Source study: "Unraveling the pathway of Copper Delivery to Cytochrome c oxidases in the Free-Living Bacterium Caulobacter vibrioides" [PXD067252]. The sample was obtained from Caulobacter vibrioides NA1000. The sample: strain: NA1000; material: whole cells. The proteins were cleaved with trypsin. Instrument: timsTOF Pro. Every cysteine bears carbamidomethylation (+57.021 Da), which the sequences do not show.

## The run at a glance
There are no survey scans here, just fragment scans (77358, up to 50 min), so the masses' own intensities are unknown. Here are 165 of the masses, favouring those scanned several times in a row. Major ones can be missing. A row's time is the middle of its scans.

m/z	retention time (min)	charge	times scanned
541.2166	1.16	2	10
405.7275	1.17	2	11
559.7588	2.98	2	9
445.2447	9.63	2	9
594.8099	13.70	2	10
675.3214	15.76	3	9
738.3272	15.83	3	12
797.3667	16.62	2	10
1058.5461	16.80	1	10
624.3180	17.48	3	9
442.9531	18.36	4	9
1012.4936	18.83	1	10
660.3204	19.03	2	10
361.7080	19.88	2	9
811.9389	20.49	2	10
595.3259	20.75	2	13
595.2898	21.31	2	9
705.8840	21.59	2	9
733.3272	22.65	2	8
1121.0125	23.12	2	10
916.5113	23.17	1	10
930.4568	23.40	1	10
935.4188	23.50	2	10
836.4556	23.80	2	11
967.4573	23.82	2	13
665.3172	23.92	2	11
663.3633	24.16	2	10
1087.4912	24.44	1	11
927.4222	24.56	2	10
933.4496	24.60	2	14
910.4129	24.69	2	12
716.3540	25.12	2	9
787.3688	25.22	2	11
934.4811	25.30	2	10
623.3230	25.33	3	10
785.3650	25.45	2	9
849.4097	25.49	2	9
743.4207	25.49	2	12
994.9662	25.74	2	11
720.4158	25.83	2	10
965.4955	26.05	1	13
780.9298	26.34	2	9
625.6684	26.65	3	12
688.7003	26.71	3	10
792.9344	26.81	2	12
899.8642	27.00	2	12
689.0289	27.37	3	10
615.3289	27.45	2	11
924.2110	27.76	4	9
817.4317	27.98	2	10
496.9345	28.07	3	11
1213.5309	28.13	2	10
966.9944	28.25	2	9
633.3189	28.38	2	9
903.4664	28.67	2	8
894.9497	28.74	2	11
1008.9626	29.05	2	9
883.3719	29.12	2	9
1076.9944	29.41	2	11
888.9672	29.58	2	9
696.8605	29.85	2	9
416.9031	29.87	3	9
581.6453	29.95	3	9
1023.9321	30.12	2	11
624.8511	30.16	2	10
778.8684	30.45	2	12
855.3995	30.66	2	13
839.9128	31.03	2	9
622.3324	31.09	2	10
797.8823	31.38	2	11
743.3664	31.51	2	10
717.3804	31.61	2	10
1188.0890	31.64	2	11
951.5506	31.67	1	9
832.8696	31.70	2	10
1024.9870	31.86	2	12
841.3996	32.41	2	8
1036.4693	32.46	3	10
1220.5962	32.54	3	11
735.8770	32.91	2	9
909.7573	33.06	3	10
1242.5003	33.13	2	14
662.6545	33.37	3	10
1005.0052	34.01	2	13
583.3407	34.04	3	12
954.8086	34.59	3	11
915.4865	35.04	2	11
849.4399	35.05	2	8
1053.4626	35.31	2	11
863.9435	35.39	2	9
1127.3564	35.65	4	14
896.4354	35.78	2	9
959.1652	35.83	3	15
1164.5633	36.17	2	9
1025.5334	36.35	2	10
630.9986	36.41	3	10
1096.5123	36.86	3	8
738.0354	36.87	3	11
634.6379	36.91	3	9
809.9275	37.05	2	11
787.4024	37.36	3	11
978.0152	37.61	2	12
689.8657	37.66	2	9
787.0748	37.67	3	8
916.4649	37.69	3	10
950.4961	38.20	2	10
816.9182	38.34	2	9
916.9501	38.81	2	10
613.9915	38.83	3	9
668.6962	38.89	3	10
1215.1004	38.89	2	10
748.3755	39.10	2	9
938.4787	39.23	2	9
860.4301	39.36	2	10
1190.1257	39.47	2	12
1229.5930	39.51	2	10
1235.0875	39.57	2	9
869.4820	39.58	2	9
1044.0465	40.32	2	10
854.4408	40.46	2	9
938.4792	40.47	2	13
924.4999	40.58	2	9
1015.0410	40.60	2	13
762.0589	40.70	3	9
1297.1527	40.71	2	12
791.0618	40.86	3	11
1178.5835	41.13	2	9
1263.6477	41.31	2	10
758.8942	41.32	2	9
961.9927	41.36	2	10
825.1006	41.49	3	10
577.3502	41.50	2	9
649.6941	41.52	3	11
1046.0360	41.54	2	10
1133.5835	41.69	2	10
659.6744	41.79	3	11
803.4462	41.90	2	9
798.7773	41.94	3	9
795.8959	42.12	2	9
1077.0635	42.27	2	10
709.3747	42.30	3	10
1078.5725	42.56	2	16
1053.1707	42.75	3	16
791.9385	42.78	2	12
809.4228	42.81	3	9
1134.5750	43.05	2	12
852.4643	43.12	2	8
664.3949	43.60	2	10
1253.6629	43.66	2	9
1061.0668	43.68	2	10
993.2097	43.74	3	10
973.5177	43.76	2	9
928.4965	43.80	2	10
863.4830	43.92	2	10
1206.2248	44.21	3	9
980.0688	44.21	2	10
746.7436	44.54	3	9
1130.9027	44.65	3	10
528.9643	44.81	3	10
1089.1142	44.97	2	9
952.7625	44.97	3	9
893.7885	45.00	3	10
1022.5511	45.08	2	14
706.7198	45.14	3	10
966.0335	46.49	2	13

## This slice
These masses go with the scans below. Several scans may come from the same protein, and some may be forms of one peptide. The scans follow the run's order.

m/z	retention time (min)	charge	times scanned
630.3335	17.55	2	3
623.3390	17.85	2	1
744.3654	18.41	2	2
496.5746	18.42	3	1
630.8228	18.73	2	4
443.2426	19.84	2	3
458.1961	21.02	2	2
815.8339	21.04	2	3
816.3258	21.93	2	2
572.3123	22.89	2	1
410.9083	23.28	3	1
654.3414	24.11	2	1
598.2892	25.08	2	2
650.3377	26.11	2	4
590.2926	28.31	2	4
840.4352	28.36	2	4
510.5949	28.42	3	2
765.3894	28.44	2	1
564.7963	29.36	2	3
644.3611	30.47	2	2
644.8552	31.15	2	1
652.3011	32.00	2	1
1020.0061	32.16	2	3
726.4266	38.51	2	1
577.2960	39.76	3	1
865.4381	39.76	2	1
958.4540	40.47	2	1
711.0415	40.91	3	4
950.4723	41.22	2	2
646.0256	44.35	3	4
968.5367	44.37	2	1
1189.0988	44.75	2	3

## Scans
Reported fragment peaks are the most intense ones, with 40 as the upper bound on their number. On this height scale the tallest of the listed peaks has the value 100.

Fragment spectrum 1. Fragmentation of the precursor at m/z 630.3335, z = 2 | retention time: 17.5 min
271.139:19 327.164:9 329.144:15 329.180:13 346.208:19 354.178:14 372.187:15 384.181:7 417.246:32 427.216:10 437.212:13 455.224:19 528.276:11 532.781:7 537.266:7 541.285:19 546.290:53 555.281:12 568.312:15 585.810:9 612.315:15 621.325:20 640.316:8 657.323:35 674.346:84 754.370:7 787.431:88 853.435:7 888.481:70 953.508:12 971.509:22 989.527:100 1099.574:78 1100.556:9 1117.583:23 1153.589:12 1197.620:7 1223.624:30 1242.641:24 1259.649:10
Annotation:
- y3, 346.21
- y4, 417.25
- y5, 546.29
- y6, 674.35
- y7, 787.43
- y8, 888.48
- y9, 989.53
- y10, 1117.58
- b3, 271.14
- b4, 372.19
- y3-NH3, 329.18
- y5-H2O, 528.28
- y6-NH3, 657.32
- y9-H2O, 971.51
- y10-H2O, 1099.57
- y10-NH3, 1100.56
- y11-H2O++, 585.81
- b4-H2O, 354.18
- b5-H2O, 455.22
- b6-H2O, 568.31
- precursor-H2O++, 621.33
- int(QEA), 329.14
Top hit: AAQTTLQEAQAK [near certain, 99%]
Protein: Serine--tRNA ligase (serS, B8GX53)

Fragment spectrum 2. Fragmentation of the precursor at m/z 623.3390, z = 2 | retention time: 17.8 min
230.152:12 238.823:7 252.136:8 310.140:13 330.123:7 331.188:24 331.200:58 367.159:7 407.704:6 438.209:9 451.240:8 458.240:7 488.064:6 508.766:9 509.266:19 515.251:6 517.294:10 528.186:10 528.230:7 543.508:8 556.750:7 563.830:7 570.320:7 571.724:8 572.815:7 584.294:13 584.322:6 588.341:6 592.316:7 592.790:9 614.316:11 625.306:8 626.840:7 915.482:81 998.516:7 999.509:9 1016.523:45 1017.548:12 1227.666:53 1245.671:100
Annotation:
- y5, 517.29
- y6, 588.34
- y9, 915.48
- y9++, 458.24
- y10, 1016.52
- y10++, 508.77
- y11++, 572.82
- b2, 230.15
- b3, 331.20
- y6-H2O, 570.32
- y10-H2O, 998.52
- y10-NH3, 999.51
- precursor, 1245.67
- int(PTEAE), 528.23
Top hit: TKTPTEAEIAGK [very likely, 90%]
Protein: AAA-family ATPase (CCNA_02917, A0A0H3CBU4)

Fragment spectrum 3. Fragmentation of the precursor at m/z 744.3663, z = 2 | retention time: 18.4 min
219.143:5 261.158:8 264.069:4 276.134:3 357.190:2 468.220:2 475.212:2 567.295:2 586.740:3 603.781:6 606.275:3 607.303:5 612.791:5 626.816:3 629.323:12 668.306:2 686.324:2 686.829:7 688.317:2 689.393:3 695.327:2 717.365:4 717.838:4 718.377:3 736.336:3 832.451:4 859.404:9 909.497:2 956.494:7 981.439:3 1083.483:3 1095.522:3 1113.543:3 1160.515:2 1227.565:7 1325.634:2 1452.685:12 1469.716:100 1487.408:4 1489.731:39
Annotation:
- y5, 629.32
- y9, 1083.48
- y10++, 606.28
- b5, 607.30
- b7, 859.40
Top hit: LYKDSHDPEDLR [very likely, 90%]
Protein: tRNA N6-adenosine threonylcarbamoyltransferase (tsaD, Q9ABZ9)

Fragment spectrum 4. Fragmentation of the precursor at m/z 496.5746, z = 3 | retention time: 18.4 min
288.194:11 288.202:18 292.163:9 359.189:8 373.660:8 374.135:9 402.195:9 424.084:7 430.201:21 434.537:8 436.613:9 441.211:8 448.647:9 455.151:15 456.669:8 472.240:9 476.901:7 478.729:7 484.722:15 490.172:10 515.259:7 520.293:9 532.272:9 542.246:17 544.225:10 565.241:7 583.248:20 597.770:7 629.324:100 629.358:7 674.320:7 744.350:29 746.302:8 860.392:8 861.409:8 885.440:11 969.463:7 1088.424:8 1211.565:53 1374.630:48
Annotation:
- y2, 288.20
- y4, 532.27
- y5, 629.32
- y6, 744.35
- y7++, 441.21
- y8++, 484.72
- y9++, 542.25
- y10, 1211.57
- y11, 1374.63
- b7++, 430.20
- b8++, 478.73
- y10-NH3++, 597.77
- int(YK), 292.16
- int(DSHD), 455.15
Top hit: LYKDSHDPEDLR [near certain, 99%]
Protein: tRNA N6-adenosine threonylcarbamoyltransferase (tsaD, Q9ABZ9)

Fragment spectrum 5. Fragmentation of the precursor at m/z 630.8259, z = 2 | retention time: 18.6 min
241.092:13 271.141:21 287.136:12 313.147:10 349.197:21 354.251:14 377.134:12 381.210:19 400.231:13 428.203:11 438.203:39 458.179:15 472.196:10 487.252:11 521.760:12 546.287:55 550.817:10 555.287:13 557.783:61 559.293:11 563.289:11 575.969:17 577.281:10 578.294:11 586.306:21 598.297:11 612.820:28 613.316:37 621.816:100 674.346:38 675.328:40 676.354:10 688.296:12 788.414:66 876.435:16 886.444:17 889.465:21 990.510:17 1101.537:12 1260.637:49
Against scan 1, this peptide measures about 0.98 Da heavier. The peaks in common include scan 1's b3 and y5. Shifted by that mass: that scan's y6 to 675.33, y7 to 788.41, y8 to 889.47, y9 to 990.51.
Annotation:
- y5, 546.29
- y6, 675.33
- y7, 788.41
- y8, 889.47
- y9, 990.51
- b3, 271.14
- y9-NH3++, 487.25
- y10-NH3, 1101.54
- y11-H2O++, 586.31
- precursor-H2O++, 621.82
- precursor, 1260.64
Top hit: AAQTTLQ(deam)EAQAK [very likely, 85%]; something unlisted [long shot, 15%]
Protein: Serine--tRNA ligase (serS, B8GX53)

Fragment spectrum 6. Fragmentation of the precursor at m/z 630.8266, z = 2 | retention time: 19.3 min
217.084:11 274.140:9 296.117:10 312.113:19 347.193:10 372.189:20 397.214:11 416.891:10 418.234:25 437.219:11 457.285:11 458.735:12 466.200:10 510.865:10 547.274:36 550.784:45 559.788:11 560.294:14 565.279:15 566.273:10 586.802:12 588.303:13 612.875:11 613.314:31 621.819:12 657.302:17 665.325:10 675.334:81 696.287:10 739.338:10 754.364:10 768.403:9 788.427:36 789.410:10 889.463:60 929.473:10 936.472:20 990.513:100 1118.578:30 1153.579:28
The same precursor as scan 5. A modification may sit on another residue here, which would move the fragments between the two sites. Shared peaks include that scan's y6, y7, y8 and y9.
Annotation:
- y3, 347.19
- y4, 418.23
- y5, 547.27
- y6, 675.33
- y7, 788.43
- y8, 889.46
- y9, 990.51
- y10, 1118.58
- y10++, 559.79
- b4, 372.19
- y10-H2O++, 550.78
- y11-NH3++, 586.80
- precursor-H2O++, 621.82
- y10++ isotope, 560.29
Top hit: AAQTTLQEAQ(deam)AK [very likely, 95%]
Protein: Serine--tRNA ligase (serS, B8GX53)

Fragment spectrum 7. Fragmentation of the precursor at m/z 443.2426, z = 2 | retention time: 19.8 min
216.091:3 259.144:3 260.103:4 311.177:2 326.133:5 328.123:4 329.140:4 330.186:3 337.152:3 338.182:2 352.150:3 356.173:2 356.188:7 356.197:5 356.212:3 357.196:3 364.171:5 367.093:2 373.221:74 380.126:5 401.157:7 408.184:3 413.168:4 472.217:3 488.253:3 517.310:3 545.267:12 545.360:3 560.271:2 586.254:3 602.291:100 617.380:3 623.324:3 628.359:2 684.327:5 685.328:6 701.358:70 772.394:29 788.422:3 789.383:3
Annotation:
- y3, 373.22
- y4, 488.25
- y5, 545.27
- y6, 602.29
- y7, 701.36
- y8, 772.39
- y2-NH3, 259.14
- y3-NH3, 356.19
- y7-NH3, 684.33
Top hit: LAVGGDPTR [near certain, 99%]
Protein: tRNA N6-adenosine threonylcarbamoyltransferase (tsaD, Q9ABZ9)

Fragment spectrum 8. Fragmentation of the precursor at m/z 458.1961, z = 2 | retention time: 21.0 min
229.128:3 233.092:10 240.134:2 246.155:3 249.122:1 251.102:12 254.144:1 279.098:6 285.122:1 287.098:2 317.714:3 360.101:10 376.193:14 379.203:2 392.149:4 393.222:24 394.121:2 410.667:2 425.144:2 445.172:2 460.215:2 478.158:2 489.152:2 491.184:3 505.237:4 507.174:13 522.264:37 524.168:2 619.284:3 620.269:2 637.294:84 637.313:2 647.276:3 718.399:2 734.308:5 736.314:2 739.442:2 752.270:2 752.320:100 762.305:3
Annotation:
- y2, 246.16
- y3, 393.22
- y4, 522.26
- y5, 637.29
- y6, 752.32
- b2, 279.10
- b3, 394.12
- y2-NH3, 229.13
- y3-NH3, 376.19
- y4-NH3, 505.24
- y5-H2O, 619.28
- y5-NH3, 620.27
- y6-H2O, 734.31
- a2, 251.10
- int(DDE), 360.10
- int(DDEF), 507.17
Top hit: YDDEFAR [near certain, 99%]
Protein: Serine--tRNA ligase (serS, B8GX53)

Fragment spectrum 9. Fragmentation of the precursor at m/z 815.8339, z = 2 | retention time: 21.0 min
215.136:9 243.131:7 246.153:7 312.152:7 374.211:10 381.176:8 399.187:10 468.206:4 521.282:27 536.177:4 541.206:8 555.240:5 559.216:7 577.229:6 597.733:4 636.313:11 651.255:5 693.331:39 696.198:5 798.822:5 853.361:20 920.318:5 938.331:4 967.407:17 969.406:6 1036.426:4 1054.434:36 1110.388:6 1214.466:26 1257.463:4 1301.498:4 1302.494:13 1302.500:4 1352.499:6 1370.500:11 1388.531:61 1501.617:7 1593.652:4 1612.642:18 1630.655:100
Annotation:
- y2, 246.15
- y3, 374.21
- y4, 521.28
- y5, 636.31
- y6, 693.33
- y7, 853.36
- y8, 967.41
- y9, 1054.43
- y10, 1214.47
- y11, 1301.50
- y11++, 651.26
- y12, 1388.53
- y13, 1501.62
- b2, 243.13
- b5, 577.23
- b8, 938.33
- b10, 1110.39
- b11, 1257.46
- y9-H2O, 1036.43
- b3-H2O, 312.15
- b4-H2O, 399.19
- b5-H2O, 559.22
- b8-H2O, 920.32
- a2, 215.14
- precursor, 1630.66
- y11 isotope, 1302.50
Top hit: EISSCSNCGDFQAR [near certain, 99%]
Protein: Serine--tRNA ligase (serS, B8GX53)

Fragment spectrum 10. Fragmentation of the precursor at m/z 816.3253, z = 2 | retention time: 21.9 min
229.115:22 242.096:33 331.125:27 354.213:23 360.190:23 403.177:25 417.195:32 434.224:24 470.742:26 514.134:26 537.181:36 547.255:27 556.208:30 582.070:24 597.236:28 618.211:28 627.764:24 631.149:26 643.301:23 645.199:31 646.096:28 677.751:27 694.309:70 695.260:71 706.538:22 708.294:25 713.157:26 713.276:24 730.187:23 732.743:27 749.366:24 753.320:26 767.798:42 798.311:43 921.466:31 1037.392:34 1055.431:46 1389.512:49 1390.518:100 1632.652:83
Annotation:
- y6, 694.31
- y9, 1055.43
- y12, 1389.51
- y12++, 695.26
- b4, 417.20
- y9-H2O, 1037.39
Top hit: EISSCSNCGDFQ(deam)AR [toss-up, 45%]; something unlisted [toss-up, 55%]
Protein: Serine--tRNA ligase (serS, B8GX53), if the peptide is right

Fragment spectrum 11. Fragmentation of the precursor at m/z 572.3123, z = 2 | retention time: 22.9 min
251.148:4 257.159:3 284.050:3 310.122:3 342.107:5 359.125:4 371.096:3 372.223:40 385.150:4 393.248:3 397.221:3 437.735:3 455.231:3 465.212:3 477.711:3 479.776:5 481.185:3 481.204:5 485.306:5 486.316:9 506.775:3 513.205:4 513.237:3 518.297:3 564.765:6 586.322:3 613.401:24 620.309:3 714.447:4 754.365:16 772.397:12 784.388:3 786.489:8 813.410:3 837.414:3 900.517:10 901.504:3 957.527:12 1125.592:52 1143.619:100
Annotation:
- y4, 372.22
- y5, 485.31
- y6, 613.40
- y7, 714.45
- y8++, 393.25
- y9, 900.52
- y10, 957.53
- b7, 772.40
- y3-H2O, 257.16
- b5-H2O, 513.21
- precursor, 1143.62
Top hit: WGDATKLPAGK [near certain, 99%]
Protein: Serine--tRNA ligase (serS, B8GX53)

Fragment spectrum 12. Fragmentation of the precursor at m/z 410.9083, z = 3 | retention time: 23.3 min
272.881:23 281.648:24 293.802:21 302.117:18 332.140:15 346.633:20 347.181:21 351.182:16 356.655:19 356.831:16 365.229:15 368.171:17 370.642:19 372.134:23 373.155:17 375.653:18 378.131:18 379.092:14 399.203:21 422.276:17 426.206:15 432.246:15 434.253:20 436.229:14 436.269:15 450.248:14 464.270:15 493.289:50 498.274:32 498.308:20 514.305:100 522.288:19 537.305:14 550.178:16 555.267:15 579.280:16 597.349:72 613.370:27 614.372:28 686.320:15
Annotation:
- y3, 399.20
- y4, 498.27
- y5, 597.35
- b5, 464.27
- a5, 436.27
Top hit: AHALAGIVVSHR [very likely, 90%]
Protein: 2-dehydro-3-deoxygluconokinase (CCNA_01110, A0A0H3C5K3)

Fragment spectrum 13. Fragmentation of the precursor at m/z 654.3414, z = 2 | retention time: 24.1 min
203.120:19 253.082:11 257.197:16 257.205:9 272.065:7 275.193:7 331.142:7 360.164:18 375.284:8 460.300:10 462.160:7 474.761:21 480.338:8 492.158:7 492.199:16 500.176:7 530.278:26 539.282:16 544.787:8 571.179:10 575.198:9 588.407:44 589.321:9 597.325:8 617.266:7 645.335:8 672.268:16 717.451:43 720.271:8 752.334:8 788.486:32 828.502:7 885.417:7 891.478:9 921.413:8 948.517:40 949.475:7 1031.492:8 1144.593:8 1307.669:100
Annotation:
- y5, 588.41
- y6, 717.45
- y7, 788.49
- y8, 948.52
- y8++, 474.76
- y9++, 539.28
- b3, 360.16
- b6, 720.27
- y2-H2O, 257.20
- y9-H2O++, 530.28
- a2, 203.12
- precursor-H2O++, 645.34
- precursor, 1307.67
Top hit: MVECAETVLKK [near certain, 99%]
Protein: Serine--tRNA ligase (serS, B8GX53)

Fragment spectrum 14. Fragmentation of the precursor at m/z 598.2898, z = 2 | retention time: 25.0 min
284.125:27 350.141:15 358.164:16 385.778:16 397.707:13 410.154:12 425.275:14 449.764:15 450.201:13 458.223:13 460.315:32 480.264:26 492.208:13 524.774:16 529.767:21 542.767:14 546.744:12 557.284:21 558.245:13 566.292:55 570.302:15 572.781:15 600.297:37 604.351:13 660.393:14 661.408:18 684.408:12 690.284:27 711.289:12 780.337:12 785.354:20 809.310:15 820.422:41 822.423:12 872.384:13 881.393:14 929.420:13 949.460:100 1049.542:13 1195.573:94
Annotation:
- y4, 460.32
- y6, 660.39
- y7, 820.42
- y8, 949.46
- y9++, 524.77
- b8-CH4SO, 872.38
- precursor-CH4SO++, 566.29
- precursor, 1195.57
Top hit: M(ox)VECAETVLK [near certain, 99%]
Protein: Serine--tRNA ligase (serS, B8GX53)

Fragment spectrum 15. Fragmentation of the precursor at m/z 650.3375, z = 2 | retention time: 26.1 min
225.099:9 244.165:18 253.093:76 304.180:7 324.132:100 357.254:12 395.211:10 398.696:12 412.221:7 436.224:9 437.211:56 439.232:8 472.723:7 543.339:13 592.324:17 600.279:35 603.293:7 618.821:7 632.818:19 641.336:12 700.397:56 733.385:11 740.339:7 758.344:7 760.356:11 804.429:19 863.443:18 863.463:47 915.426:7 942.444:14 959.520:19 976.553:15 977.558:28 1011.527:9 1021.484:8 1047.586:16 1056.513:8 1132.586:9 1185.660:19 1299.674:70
Annotation:
- y2, 244.17
- y3, 357.25
- y7, 700.40
- y8, 863.46
- y9, 976.55
- y10, 1047.59
- b2, 253.09
- b3, 324.13
- b4, 437.21
- b5, 600.28
- b7, 758.34
- b10, 1056.51
- y9-NH3, 959.52
- b7-H2O, 740.34
- a2, 225.10
- precursor-H2O++, 641.34
- precursor, 1299.67
Top hit: DHALYGTGQLPK [near certain, 99%]
Protein: Serine--tRNA ligase (serS, B8GX53)

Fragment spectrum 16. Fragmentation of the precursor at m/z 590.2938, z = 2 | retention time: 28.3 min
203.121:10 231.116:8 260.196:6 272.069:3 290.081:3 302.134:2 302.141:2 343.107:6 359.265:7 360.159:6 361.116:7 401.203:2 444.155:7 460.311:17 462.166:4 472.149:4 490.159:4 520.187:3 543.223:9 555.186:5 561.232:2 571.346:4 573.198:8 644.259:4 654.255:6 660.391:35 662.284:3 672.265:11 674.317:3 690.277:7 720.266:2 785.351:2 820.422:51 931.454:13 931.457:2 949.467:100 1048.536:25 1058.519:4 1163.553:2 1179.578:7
Against scan 14, the neutral mass is about 15.99 Da lighter. Recurring here: scan 14's y4, y6, y7 and y8.
Annotation:
- y2, 260.20
- y3, 359.27
- y4, 460.31
- y6, 660.39
- y7, 820.42
- y8, 949.47
- y9, 1048.54
- b2, 231.12
- b3, 360.16
- b4, 520.19
- b6, 720.27
- y5-H2O, 571.35
- y8-H2O, 931.45
- a2, 203.12
- precursor, 1179.58
- int(EC-H2O), 272.07
- int(EC), 290.08
- int(AET), 302.13
- int(ECA-H2O), 343.11
- int(ECA), 361.12
- int(AETV), 401.20
- int(CAET), 462.17
- int(ECAE), 490.16
Top hit: MVECAETVLK [near certain, 99%]
Protein: Serine--tRNA ligase (serS, B8GX53)

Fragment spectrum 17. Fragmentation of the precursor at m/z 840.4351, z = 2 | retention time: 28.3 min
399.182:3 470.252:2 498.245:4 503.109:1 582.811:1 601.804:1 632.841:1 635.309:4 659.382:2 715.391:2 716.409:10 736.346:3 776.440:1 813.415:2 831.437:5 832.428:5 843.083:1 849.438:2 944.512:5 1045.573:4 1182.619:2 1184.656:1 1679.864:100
Annotation:
- y7, 659.38
- y8, 716.41
- y9, 831.44
- y10, 944.51
- y11, 1045.57
- y12, 1182.62
- b4, 399.18
- b5, 498.25
- b6, 635.31
- b7, 736.35
- b8, 849.44
- y9-H2O, 813.42
- y12-H2O++, 582.81
- y13-NH3++, 632.84
- a5, 470.25
- precursor, 1679.86
Top hit: GGHFVHTLN(deam)GSGLAVGR [very likely, 90%]
Protein: Serine--tRNA ligase (serS, B8GX53)

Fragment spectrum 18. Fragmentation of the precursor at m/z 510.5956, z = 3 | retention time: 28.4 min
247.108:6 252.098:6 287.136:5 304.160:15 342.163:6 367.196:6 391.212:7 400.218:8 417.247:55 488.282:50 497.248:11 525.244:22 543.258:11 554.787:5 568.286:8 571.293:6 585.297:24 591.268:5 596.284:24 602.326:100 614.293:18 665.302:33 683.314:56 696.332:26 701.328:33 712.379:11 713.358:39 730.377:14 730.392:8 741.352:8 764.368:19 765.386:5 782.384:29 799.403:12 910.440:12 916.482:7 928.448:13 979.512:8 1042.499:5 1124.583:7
Annotation:
- y2, 304.16
- y3, 417.25
- y4, 488.28
- y5, 602.33
- y6, 730.38
- y8, 916.48
- y10, 1124.58
- b4, 543.26
- b5, 614.29
- b6, 701.33
- b8, 928.45
- b9, 1042.50
- y2-NH3, 287.14
- y3-NH3, 400.22
- y5-NH3, 585.30
- y6-H2O, 712.38
- y6-NH3, 713.36
- b4-H2O, 525.24
- b5-H2O, 596.28
- b6-H2O, 683.31
- b6-H2O++, 342.16
- b7-H2O, 782.38
- b8-H2O, 910.44
- precursor++, 765.39
Top hit: EYIHASVQNALER [near certain, 99%]
Protein: Serine--tRNA ligase (serS, B8GX53)

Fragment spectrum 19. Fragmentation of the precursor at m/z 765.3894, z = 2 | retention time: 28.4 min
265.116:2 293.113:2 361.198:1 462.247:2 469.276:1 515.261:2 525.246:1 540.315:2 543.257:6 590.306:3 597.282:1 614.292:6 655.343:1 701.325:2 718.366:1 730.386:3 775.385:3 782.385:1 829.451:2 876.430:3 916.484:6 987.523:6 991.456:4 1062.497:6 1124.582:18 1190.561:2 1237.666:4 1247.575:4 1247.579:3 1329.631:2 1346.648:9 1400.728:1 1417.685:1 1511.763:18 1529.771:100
Same neutral mass as scan 18, in a different charge state and at about the same time. Shared peaks include scan 18's b4, b5, b6, y6, y8 and y10.
Annotation:
- y6, 730.39
- y7, 829.45
- y8, 916.48
- y9, 987.52
- y10, 1124.58
- y11, 1237.67
- y12, 1400.73
- b2, 293.11
- b4, 543.26
- b5, 614.29
- b6, 701.33
- b4-H2O, 525.25
- b7-H2O, 782.39
- a2, 265.12
- a4, 515.26
- precursor, 1529.77
Top hit: EYIHASVQNALER [near certain, 99%]
Protein: Serine--tRNA ligase (serS, B8GX53)
Probably co-isolated: LAVGQADTGQGATWR/2 at m/z 765.89, with y2 361.20, y3 462.25, b5 469.28, b6 540.32, y5 590.31, b7 655.34, y6 718.37, y7 775.39, y8 876.43, y9 991.46, y10 1062.50, y11 1190.56, y12 1247.58, y13 1346.65, y14 1417.69

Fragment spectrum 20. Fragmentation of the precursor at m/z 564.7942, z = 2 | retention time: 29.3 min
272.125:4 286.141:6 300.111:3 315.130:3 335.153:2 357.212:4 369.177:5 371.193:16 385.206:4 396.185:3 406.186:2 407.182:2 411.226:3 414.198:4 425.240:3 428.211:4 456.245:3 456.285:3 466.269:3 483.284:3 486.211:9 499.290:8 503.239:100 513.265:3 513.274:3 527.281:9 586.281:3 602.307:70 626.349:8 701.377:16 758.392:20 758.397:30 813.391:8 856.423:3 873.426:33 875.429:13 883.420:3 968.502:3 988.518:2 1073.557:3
Annotation:
- y2, 335.15
- y3, 406.19
- y4, 503.24
- y5, 602.31
- y6, 701.38
- y7, 758.40
- y8, 873.43
- b4, 371.19
- b5, 428.21
- b6, 527.28
- b7, 626.35
- y4-NH3, 486.21
- y9-H2O, 968.50
- a6, 499.29
- int(DGV), 272.13
- int(LDG), 286.14
- int(LDGV), 385.21
Top hit: AALDGVVPACR [near certain, 99%]
Protein: 2-dehydro-3-deoxygluconokinase (CCNA_01110, A0A0H3C5K3)

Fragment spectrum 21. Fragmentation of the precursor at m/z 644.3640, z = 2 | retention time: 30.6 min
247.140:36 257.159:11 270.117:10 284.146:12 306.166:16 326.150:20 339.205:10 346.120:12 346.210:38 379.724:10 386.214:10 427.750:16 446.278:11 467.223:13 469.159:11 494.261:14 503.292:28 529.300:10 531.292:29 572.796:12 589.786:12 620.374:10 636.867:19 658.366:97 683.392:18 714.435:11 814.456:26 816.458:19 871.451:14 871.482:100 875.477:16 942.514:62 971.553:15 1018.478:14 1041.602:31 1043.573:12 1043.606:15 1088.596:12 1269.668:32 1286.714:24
Annotation:
- y7, 658.37
- y9, 814.46
- y10, 871.48
- y11, 942.51
- b2, 247.14
- b3, 346.21
- b6, 531.29
- y2-NH3, 257.16
- b8-H2O, 683.39
Top hit: FVVAGGVAANGAVR [very likely, 90%]
Protein: tRNA N6-adenosine threonylcarbamoyltransferase (tsaD, Q9ABZ9)

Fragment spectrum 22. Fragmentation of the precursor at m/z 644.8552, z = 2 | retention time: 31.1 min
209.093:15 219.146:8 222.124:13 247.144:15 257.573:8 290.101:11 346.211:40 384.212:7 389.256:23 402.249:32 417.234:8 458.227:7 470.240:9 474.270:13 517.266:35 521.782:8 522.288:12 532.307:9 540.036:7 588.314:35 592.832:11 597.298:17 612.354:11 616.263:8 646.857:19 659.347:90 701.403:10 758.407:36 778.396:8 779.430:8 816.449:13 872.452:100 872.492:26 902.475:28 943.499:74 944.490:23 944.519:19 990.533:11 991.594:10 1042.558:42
Against scan 21, this peptide measures about 0.98 Da heavier. The peaks in common include that scan's b2 and b3. Moved by the same mass: that scan's y7 to 659.35, y10 to 872.45, y11 to 943.50.
Annotation:
- y4, 402.25
- y5, 517.27
- y6, 588.31
- y7, 659.35
- y8, 758.41
- y10, 872.45
- y11, 943.50
- y12, 1042.56
- y12++, 521.78
- b2, 247.14
- b3, 346.21
- b5, 474.27
- b8, 701.40
- b11, 944.49
- b7-H2O, 612.35
- a2, 219.15
Top hit: FVVAGGVAAN(deam)GAVR [very likely, 90%]
Protein: tRNA N6-adenosine threonylcarbamoyltransferase (tsaD, Q9ABZ9)

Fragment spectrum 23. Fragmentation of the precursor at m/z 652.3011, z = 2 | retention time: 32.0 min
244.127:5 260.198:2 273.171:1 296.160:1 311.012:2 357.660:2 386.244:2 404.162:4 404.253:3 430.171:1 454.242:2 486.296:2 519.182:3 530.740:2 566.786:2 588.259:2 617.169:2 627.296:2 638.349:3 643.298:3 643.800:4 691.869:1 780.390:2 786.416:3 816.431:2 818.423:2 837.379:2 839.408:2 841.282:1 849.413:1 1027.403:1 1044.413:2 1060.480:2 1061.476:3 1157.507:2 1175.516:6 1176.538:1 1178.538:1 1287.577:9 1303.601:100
Annotation:
- y2, 260.20
- y4, 404.25
- y6, 638.35
- y9, 1060.48
- y9++, 530.74
- y10, 1175.52
- y10++, 588.26
- b2, 244.13
- b3, 404.16
- b4, 519.18
- b9, 1044.41
- b10, 1157.51
- y4-H2O, 386.24
- b9-NH3, 1027.40
- precursor-H2O++, 643.30
- precursor-NH3++, 643.80
- precursor, 1303.60
- y9 isotope, 1061.48
Top hit: KDCDFSFSGLK [near certain, 99%]
Protein: tRNA N6-adenosine threonylcarbamoyltransferase (tsaD, Q9ABZ9)

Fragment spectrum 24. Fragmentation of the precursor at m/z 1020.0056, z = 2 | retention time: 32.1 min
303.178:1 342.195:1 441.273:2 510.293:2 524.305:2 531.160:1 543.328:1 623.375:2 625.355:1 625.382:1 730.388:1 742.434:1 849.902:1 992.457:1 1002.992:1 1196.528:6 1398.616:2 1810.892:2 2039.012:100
Annotation:
- y2, 303.18
- y10, 1196.53
- y12, 1398.62
- y16, 1810.89
- b4, 441.27
- b7, 742.43
- b5-H2O, 510.29
- b6-H2O, 623.38
- precursor, 2039.01
Top hit: VELVSITTPDQSEAEHQR [very likely, 90%]
Protein: Serine--tRNA ligase (serS, B8GX53)

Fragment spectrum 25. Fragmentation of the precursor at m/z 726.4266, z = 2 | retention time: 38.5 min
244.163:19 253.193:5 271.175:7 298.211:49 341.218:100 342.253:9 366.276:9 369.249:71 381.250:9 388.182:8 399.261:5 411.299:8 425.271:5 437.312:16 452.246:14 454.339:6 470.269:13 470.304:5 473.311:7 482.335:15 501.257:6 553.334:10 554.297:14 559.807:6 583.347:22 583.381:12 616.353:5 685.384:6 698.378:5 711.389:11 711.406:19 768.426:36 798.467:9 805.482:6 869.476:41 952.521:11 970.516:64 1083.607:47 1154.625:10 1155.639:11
Annotation:
- y2, 244.16
- y3, 341.22
- y4, 470.27
- y5, 583.35
- y7, 711.41
- y8, 768.43
- y9, 869.48
- y10, 970.52
- y11, 1083.61
- y12, 1154.63
- b3, 298.21
- b4, 369.25
- b5, 482.34
- b6, 583.38
- b9, 798.47
- y4-H2O, 452.25
- y10-H2O, 952.52
- a5, 454.34
- int(LALT), 399.26
- int(ILAL), 411.30
Top hit: AILALTTGGAIEPPK [near certain, 99%]
Protein: AAA-family ATPase (CCNA_02917, A0A0H3CBU4)

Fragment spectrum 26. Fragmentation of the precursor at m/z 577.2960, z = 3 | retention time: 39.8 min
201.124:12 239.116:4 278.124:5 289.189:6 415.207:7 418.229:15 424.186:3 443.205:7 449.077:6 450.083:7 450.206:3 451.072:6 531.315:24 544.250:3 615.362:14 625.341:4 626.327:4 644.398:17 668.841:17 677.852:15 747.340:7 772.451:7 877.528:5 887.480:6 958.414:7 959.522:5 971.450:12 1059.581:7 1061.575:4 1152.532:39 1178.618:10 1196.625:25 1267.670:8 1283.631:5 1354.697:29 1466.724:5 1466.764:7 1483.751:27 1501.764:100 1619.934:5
Annotation:
- y3, 289.19
- y4, 418.23
- y5, 531.32
- y6, 644.40
- y7, 772.45
- y8, 887.48
- y10, 1059.58
- y11, 1196.63
- y12, 1267.67
- y13, 1354.70
- y13++, 677.85
- y14, 1501.76
- b9, 958.41
- y11-H2O, 1178.62
- y12-H2O++, 625.34
- y13-H2O++, 668.84
- y14-H2O, 1483.75
- a2, 201.12
- int(HT), 239.12
- int(FSAH), 443.21
Top hit: DLFSAHTADQLIEAAK [near certain, 99%]
Protein: 2-dehydro-3-deoxygluconokinase (CCNA_01110, A0A0H3C5K3)

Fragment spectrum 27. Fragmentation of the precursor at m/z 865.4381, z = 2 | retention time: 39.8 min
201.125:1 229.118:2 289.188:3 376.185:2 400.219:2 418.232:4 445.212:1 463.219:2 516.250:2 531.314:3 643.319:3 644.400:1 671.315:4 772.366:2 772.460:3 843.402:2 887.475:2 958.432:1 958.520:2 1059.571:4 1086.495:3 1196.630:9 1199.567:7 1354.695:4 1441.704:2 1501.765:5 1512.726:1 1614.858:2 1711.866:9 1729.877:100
Same neutral mass as scan 26, at another charge and at about the same time. The peaks in common include that scan's y5, y6, y7, y8, y10, y11, y13 and y14.
Annotation:
- y3, 289.19
- y4, 418.23
- y5, 531.31
- y6, 644.40
- y7, 772.46
- y8, 887.48
- y9, 958.52
- y10, 1059.57
- y11, 1196.63
- y13, 1354.70
- y14, 1501.77
- y15, 1614.86
- b2, 229.12
- b3, 376.19
- b4, 463.22
- b6, 671.32
- b7, 772.37
- b8, 843.40
- b9, 958.43
- b10, 1086.50
- b11, 1199.57
- b13, 1441.70
- b14, 1512.73
- y4-H2O, 400.22
- b4-H2O, 445.21
- b5-H2O, 516.25
- a2, 201.13
- a6, 643.32
- precursor, 1729.88
Top hit: DLFSAHTADQLIEAAK [near certain, 99%]
Protein: 2-dehydro-3-deoxygluconokinase (CCNA_01110, A0A0H3C5K3)

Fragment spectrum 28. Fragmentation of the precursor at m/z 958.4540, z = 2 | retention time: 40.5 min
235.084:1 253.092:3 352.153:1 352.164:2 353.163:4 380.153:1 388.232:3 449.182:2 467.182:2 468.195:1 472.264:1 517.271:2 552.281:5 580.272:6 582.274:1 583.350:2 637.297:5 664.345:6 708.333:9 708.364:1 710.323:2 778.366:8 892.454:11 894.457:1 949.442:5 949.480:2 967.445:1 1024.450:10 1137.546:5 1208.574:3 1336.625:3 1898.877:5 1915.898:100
Annotation:
- y4, 388.23
- y5, 517.27
- y6, 664.35
- y9, 967.45
- y10, 1024.45
- y12, 1208.57
- y14, 1336.63
- b2, 253.09
- b3, 352.16
- b4, 467.18
- b5, 580.27
- b6, 637.30
- b7, 708.33
- b9, 892.45
- b10, 949.48
- b12, 1137.55
- b2-H2O, 235.08
- b4-H2O, 449.18
- a5, 552.28
- precursor-H2O++, 949.44
- precursor, 1915.90
Top hit: DHVDLGAALGGMDFEAAAR [near certain, 99%]
Protein: Serine--tRNA ligase (serS, B8GX53)

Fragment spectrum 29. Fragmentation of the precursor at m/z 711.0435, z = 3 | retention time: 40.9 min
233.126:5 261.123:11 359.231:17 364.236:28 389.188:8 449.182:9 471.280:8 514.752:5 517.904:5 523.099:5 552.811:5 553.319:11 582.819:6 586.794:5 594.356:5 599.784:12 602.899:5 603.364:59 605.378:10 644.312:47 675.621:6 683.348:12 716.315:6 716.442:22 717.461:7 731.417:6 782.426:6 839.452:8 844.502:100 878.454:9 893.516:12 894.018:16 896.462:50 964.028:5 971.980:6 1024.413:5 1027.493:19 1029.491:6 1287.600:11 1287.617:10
Annotation:
- y7, 683.35
- y8, 782.43
- y9, 839.45
- y10, 896.46
- y11, 1027.49
- y13, 1287.62
- y13++, 644.31
- b3, 364.24
- b6, 603.36
- b7, 716.44
- b8, 844.50
- b9++, 471.28
- b10++, 552.81
- y10-H2O, 878.45
- int(PY), 261.12
Top hit: IHIPAALQPYMGGVTHIGGQA [near certain, 99%]
Protein: Serine--tRNA ligase (serS, B8GX53)

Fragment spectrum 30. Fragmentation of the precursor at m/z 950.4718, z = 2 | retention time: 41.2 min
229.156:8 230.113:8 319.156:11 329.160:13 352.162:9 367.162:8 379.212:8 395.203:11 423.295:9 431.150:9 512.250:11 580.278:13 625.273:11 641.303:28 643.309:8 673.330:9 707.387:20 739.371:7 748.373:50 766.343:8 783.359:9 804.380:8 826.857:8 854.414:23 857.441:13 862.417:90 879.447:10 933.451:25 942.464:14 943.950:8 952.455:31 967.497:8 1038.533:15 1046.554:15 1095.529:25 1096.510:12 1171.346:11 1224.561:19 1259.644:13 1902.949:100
Annotation:
- y3, 395.20
- y5, 580.28
- y7, 748.37
- y8, 862.42
- y9, 933.45
- y10, 1046.55
- y13, 1259.64
- y17++, 857.44
- b4, 512.25
- b5, 641.30
- b7, 783.36
- b8, 854.41
- b9, 967.50
- b10, 1038.53
- b3-H2O, 379.21
Top hit: WPLDEAAALANPANAYGR [near certain, 99%]
Protein: tRNA N6-adenosine threonylcarbamoyltransferase (tsaD, Q9ABZ9)

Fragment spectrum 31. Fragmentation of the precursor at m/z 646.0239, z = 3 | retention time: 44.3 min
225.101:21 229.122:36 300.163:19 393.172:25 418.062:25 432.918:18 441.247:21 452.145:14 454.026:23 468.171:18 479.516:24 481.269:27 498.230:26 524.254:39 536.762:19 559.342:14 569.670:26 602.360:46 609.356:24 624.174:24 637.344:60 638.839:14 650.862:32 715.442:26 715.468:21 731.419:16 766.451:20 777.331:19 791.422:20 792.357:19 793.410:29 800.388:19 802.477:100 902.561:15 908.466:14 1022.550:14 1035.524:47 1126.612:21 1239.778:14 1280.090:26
Annotation:
- y5, 602.36
- y6, 715.44
- y7, 802.48
- b2, 225.10
- b5, 637.34
- b9, 1035.52
Top hit: SHWLIPTAEVSLTNIVR [very likely, 90%]
Protein: Serine--tRNA ligase (serS, B8GX53)

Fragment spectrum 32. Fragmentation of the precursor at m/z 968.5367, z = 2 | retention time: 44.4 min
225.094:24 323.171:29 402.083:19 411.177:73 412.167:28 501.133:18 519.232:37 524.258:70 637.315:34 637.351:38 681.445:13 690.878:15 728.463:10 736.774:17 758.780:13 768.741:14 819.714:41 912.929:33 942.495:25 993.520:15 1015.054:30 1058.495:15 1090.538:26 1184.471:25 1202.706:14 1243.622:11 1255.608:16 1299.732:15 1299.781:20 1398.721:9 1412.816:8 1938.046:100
Annotation:
- y12, 1299.73
- y13, 1412.82
- b2, 225.09
- b3, 411.18
- b4, 524.26
- b5, 637.35
Top hit: SHWLIPTAEVSLTNIVR [very likely, 90%]
Protein: Serine--tRNA ligase (serS, B8GX53)

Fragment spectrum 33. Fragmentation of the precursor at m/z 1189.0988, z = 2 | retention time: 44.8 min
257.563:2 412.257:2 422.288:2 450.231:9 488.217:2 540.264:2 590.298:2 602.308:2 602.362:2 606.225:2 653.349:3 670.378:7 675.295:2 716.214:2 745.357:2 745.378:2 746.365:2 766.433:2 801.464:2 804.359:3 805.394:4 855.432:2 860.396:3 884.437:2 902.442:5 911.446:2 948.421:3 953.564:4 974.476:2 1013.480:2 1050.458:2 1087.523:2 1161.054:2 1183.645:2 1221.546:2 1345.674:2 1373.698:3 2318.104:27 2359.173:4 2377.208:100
Annotation:
- y6, 602.36
- b6, 670.38
- b9, 953.56
- b11, 1183.65
- y17-NH3++, 902.44
- b5-NH3, 540.26
- b6-NH3, 653.35
- b7-NH3, 766.43
Top hit: QSDLLILGLETSCDETAASVVR [toss-up, 60%]; something unlisted [toss-up, 40%]
Protein: tRNA N6-adenosine threonylcarbamoyltransferase (tsaD, Q9ABZ9), if the peptide is right

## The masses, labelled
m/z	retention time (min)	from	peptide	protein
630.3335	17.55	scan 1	AAQTTLQEAQAK	serS
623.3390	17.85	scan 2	TKTPTEAEIAGK	AAA-family ATPase (A0A0H3CBU4)
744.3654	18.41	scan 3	LYKDSHDPEDLR	tsaD
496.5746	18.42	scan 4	LYKDSHDPEDLR	tsaD
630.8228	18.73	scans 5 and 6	AAQTTLQEAQ(deam)AK	serS
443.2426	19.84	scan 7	LAVGGDPTR	tsaD
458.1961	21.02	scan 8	YDDEFAR	serS
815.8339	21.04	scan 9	EISSCSNCGDFQAR	serS
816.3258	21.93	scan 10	EISSCSNCGDFQ(deam)AR (only a guess)	serS, if the peptide is right
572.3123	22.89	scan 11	WGDATKLPAGK	serS
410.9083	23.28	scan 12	AHALAGIVVSHR	2-dehydro-3-deoxygluconokinase (A0A0H3C5K3)
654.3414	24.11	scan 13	MVECAETVLKK	serS
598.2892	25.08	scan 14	M(ox)VECAETVLK	serS
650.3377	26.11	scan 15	DHALYGTGQLPK	serS
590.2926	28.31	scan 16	MVECAETVLK	serS
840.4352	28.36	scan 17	GGHFVHTLN(deam)GSGLAVGR	serS
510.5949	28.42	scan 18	EYIHASVQNALER	serS
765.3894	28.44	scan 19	EYIHASVQNALER	serS
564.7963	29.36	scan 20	AALDGVVPACR	2-dehydro-3-deoxygluconokinase (A0A0H3C5K3)
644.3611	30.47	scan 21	FVVAGGVAANGAVR	tsaD
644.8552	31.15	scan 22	FVVAGGVAAN(deam)GAVR	tsaD
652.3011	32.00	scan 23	KDCDFSFSGLK	tsaD
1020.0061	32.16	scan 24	VELVSITTPDQSEAEHQR	serS
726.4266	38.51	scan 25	AILALTTGGAIEPPK	AAA-family ATPase (A0A0H3CBU4)
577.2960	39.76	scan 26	DLFSAHTADQLIEAAK	2-dehydro-3-deoxygluconokinase (A0A0H3C5K3)
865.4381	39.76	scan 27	DLFSAHTADQLIEAAK	2-dehydro-3-deoxygluconokinase (A0A0H3C5K3)
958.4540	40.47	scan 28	DHVDLGAALGGMDFEAAAR	serS
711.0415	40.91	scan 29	IHIPAALQPYMGGVTHIGGQA	serS
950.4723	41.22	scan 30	WPLDEAAALANPANAYGR	tsaD
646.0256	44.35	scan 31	SHWLIPTAEVSLTNIVR	serS
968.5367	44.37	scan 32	SHWLIPTAEVSLTNIVR	serS
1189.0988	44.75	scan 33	QSDLLILGLETSCDETAASVVR (uncertain)	tsaD, if the peptide is right

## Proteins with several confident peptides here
- Scans 1, 5, 6, 8, 9, 11, 13, 14, 15, 16, 17, 18, 19, 24, 28, 29, 31 and 32: 13 peptides of Serine--tRNA ligase (serS, B8GX53). These scans cover residues 39-50, 128-138, 144-162, 207-218, 234-240, 267-296, 339-367, 404-417, 430-446 and 462-482 of its 482 residues. Scan 10 may belong here too.
- Scans 2 and 25: 2 peptides of AAA-family ATPase (CCNA_02917, A0A0H3CBU4). These scans cover residues 4-15 and 197-211 of its 335 residues.
- Scans 3, 4, 7, 21, 22, 23 and 30: 5 peptides of tRNA N6-adenosine threonylcarbamoyltransferase (tsaD, Q9ABZ9). These scans cover residues 197-205, 216-226, 267-292 and 345-362 of its 367 residues. Scan 33 may belong here too.
- Scans 12, 20, 26 and 27: 3 peptides of 2-dehydro-3-deoxygluconokinase (CCNA_01110, A0A0H3C5K3). These scans cover residues 112-127, 183-193 and 283-294 of its 308 residues.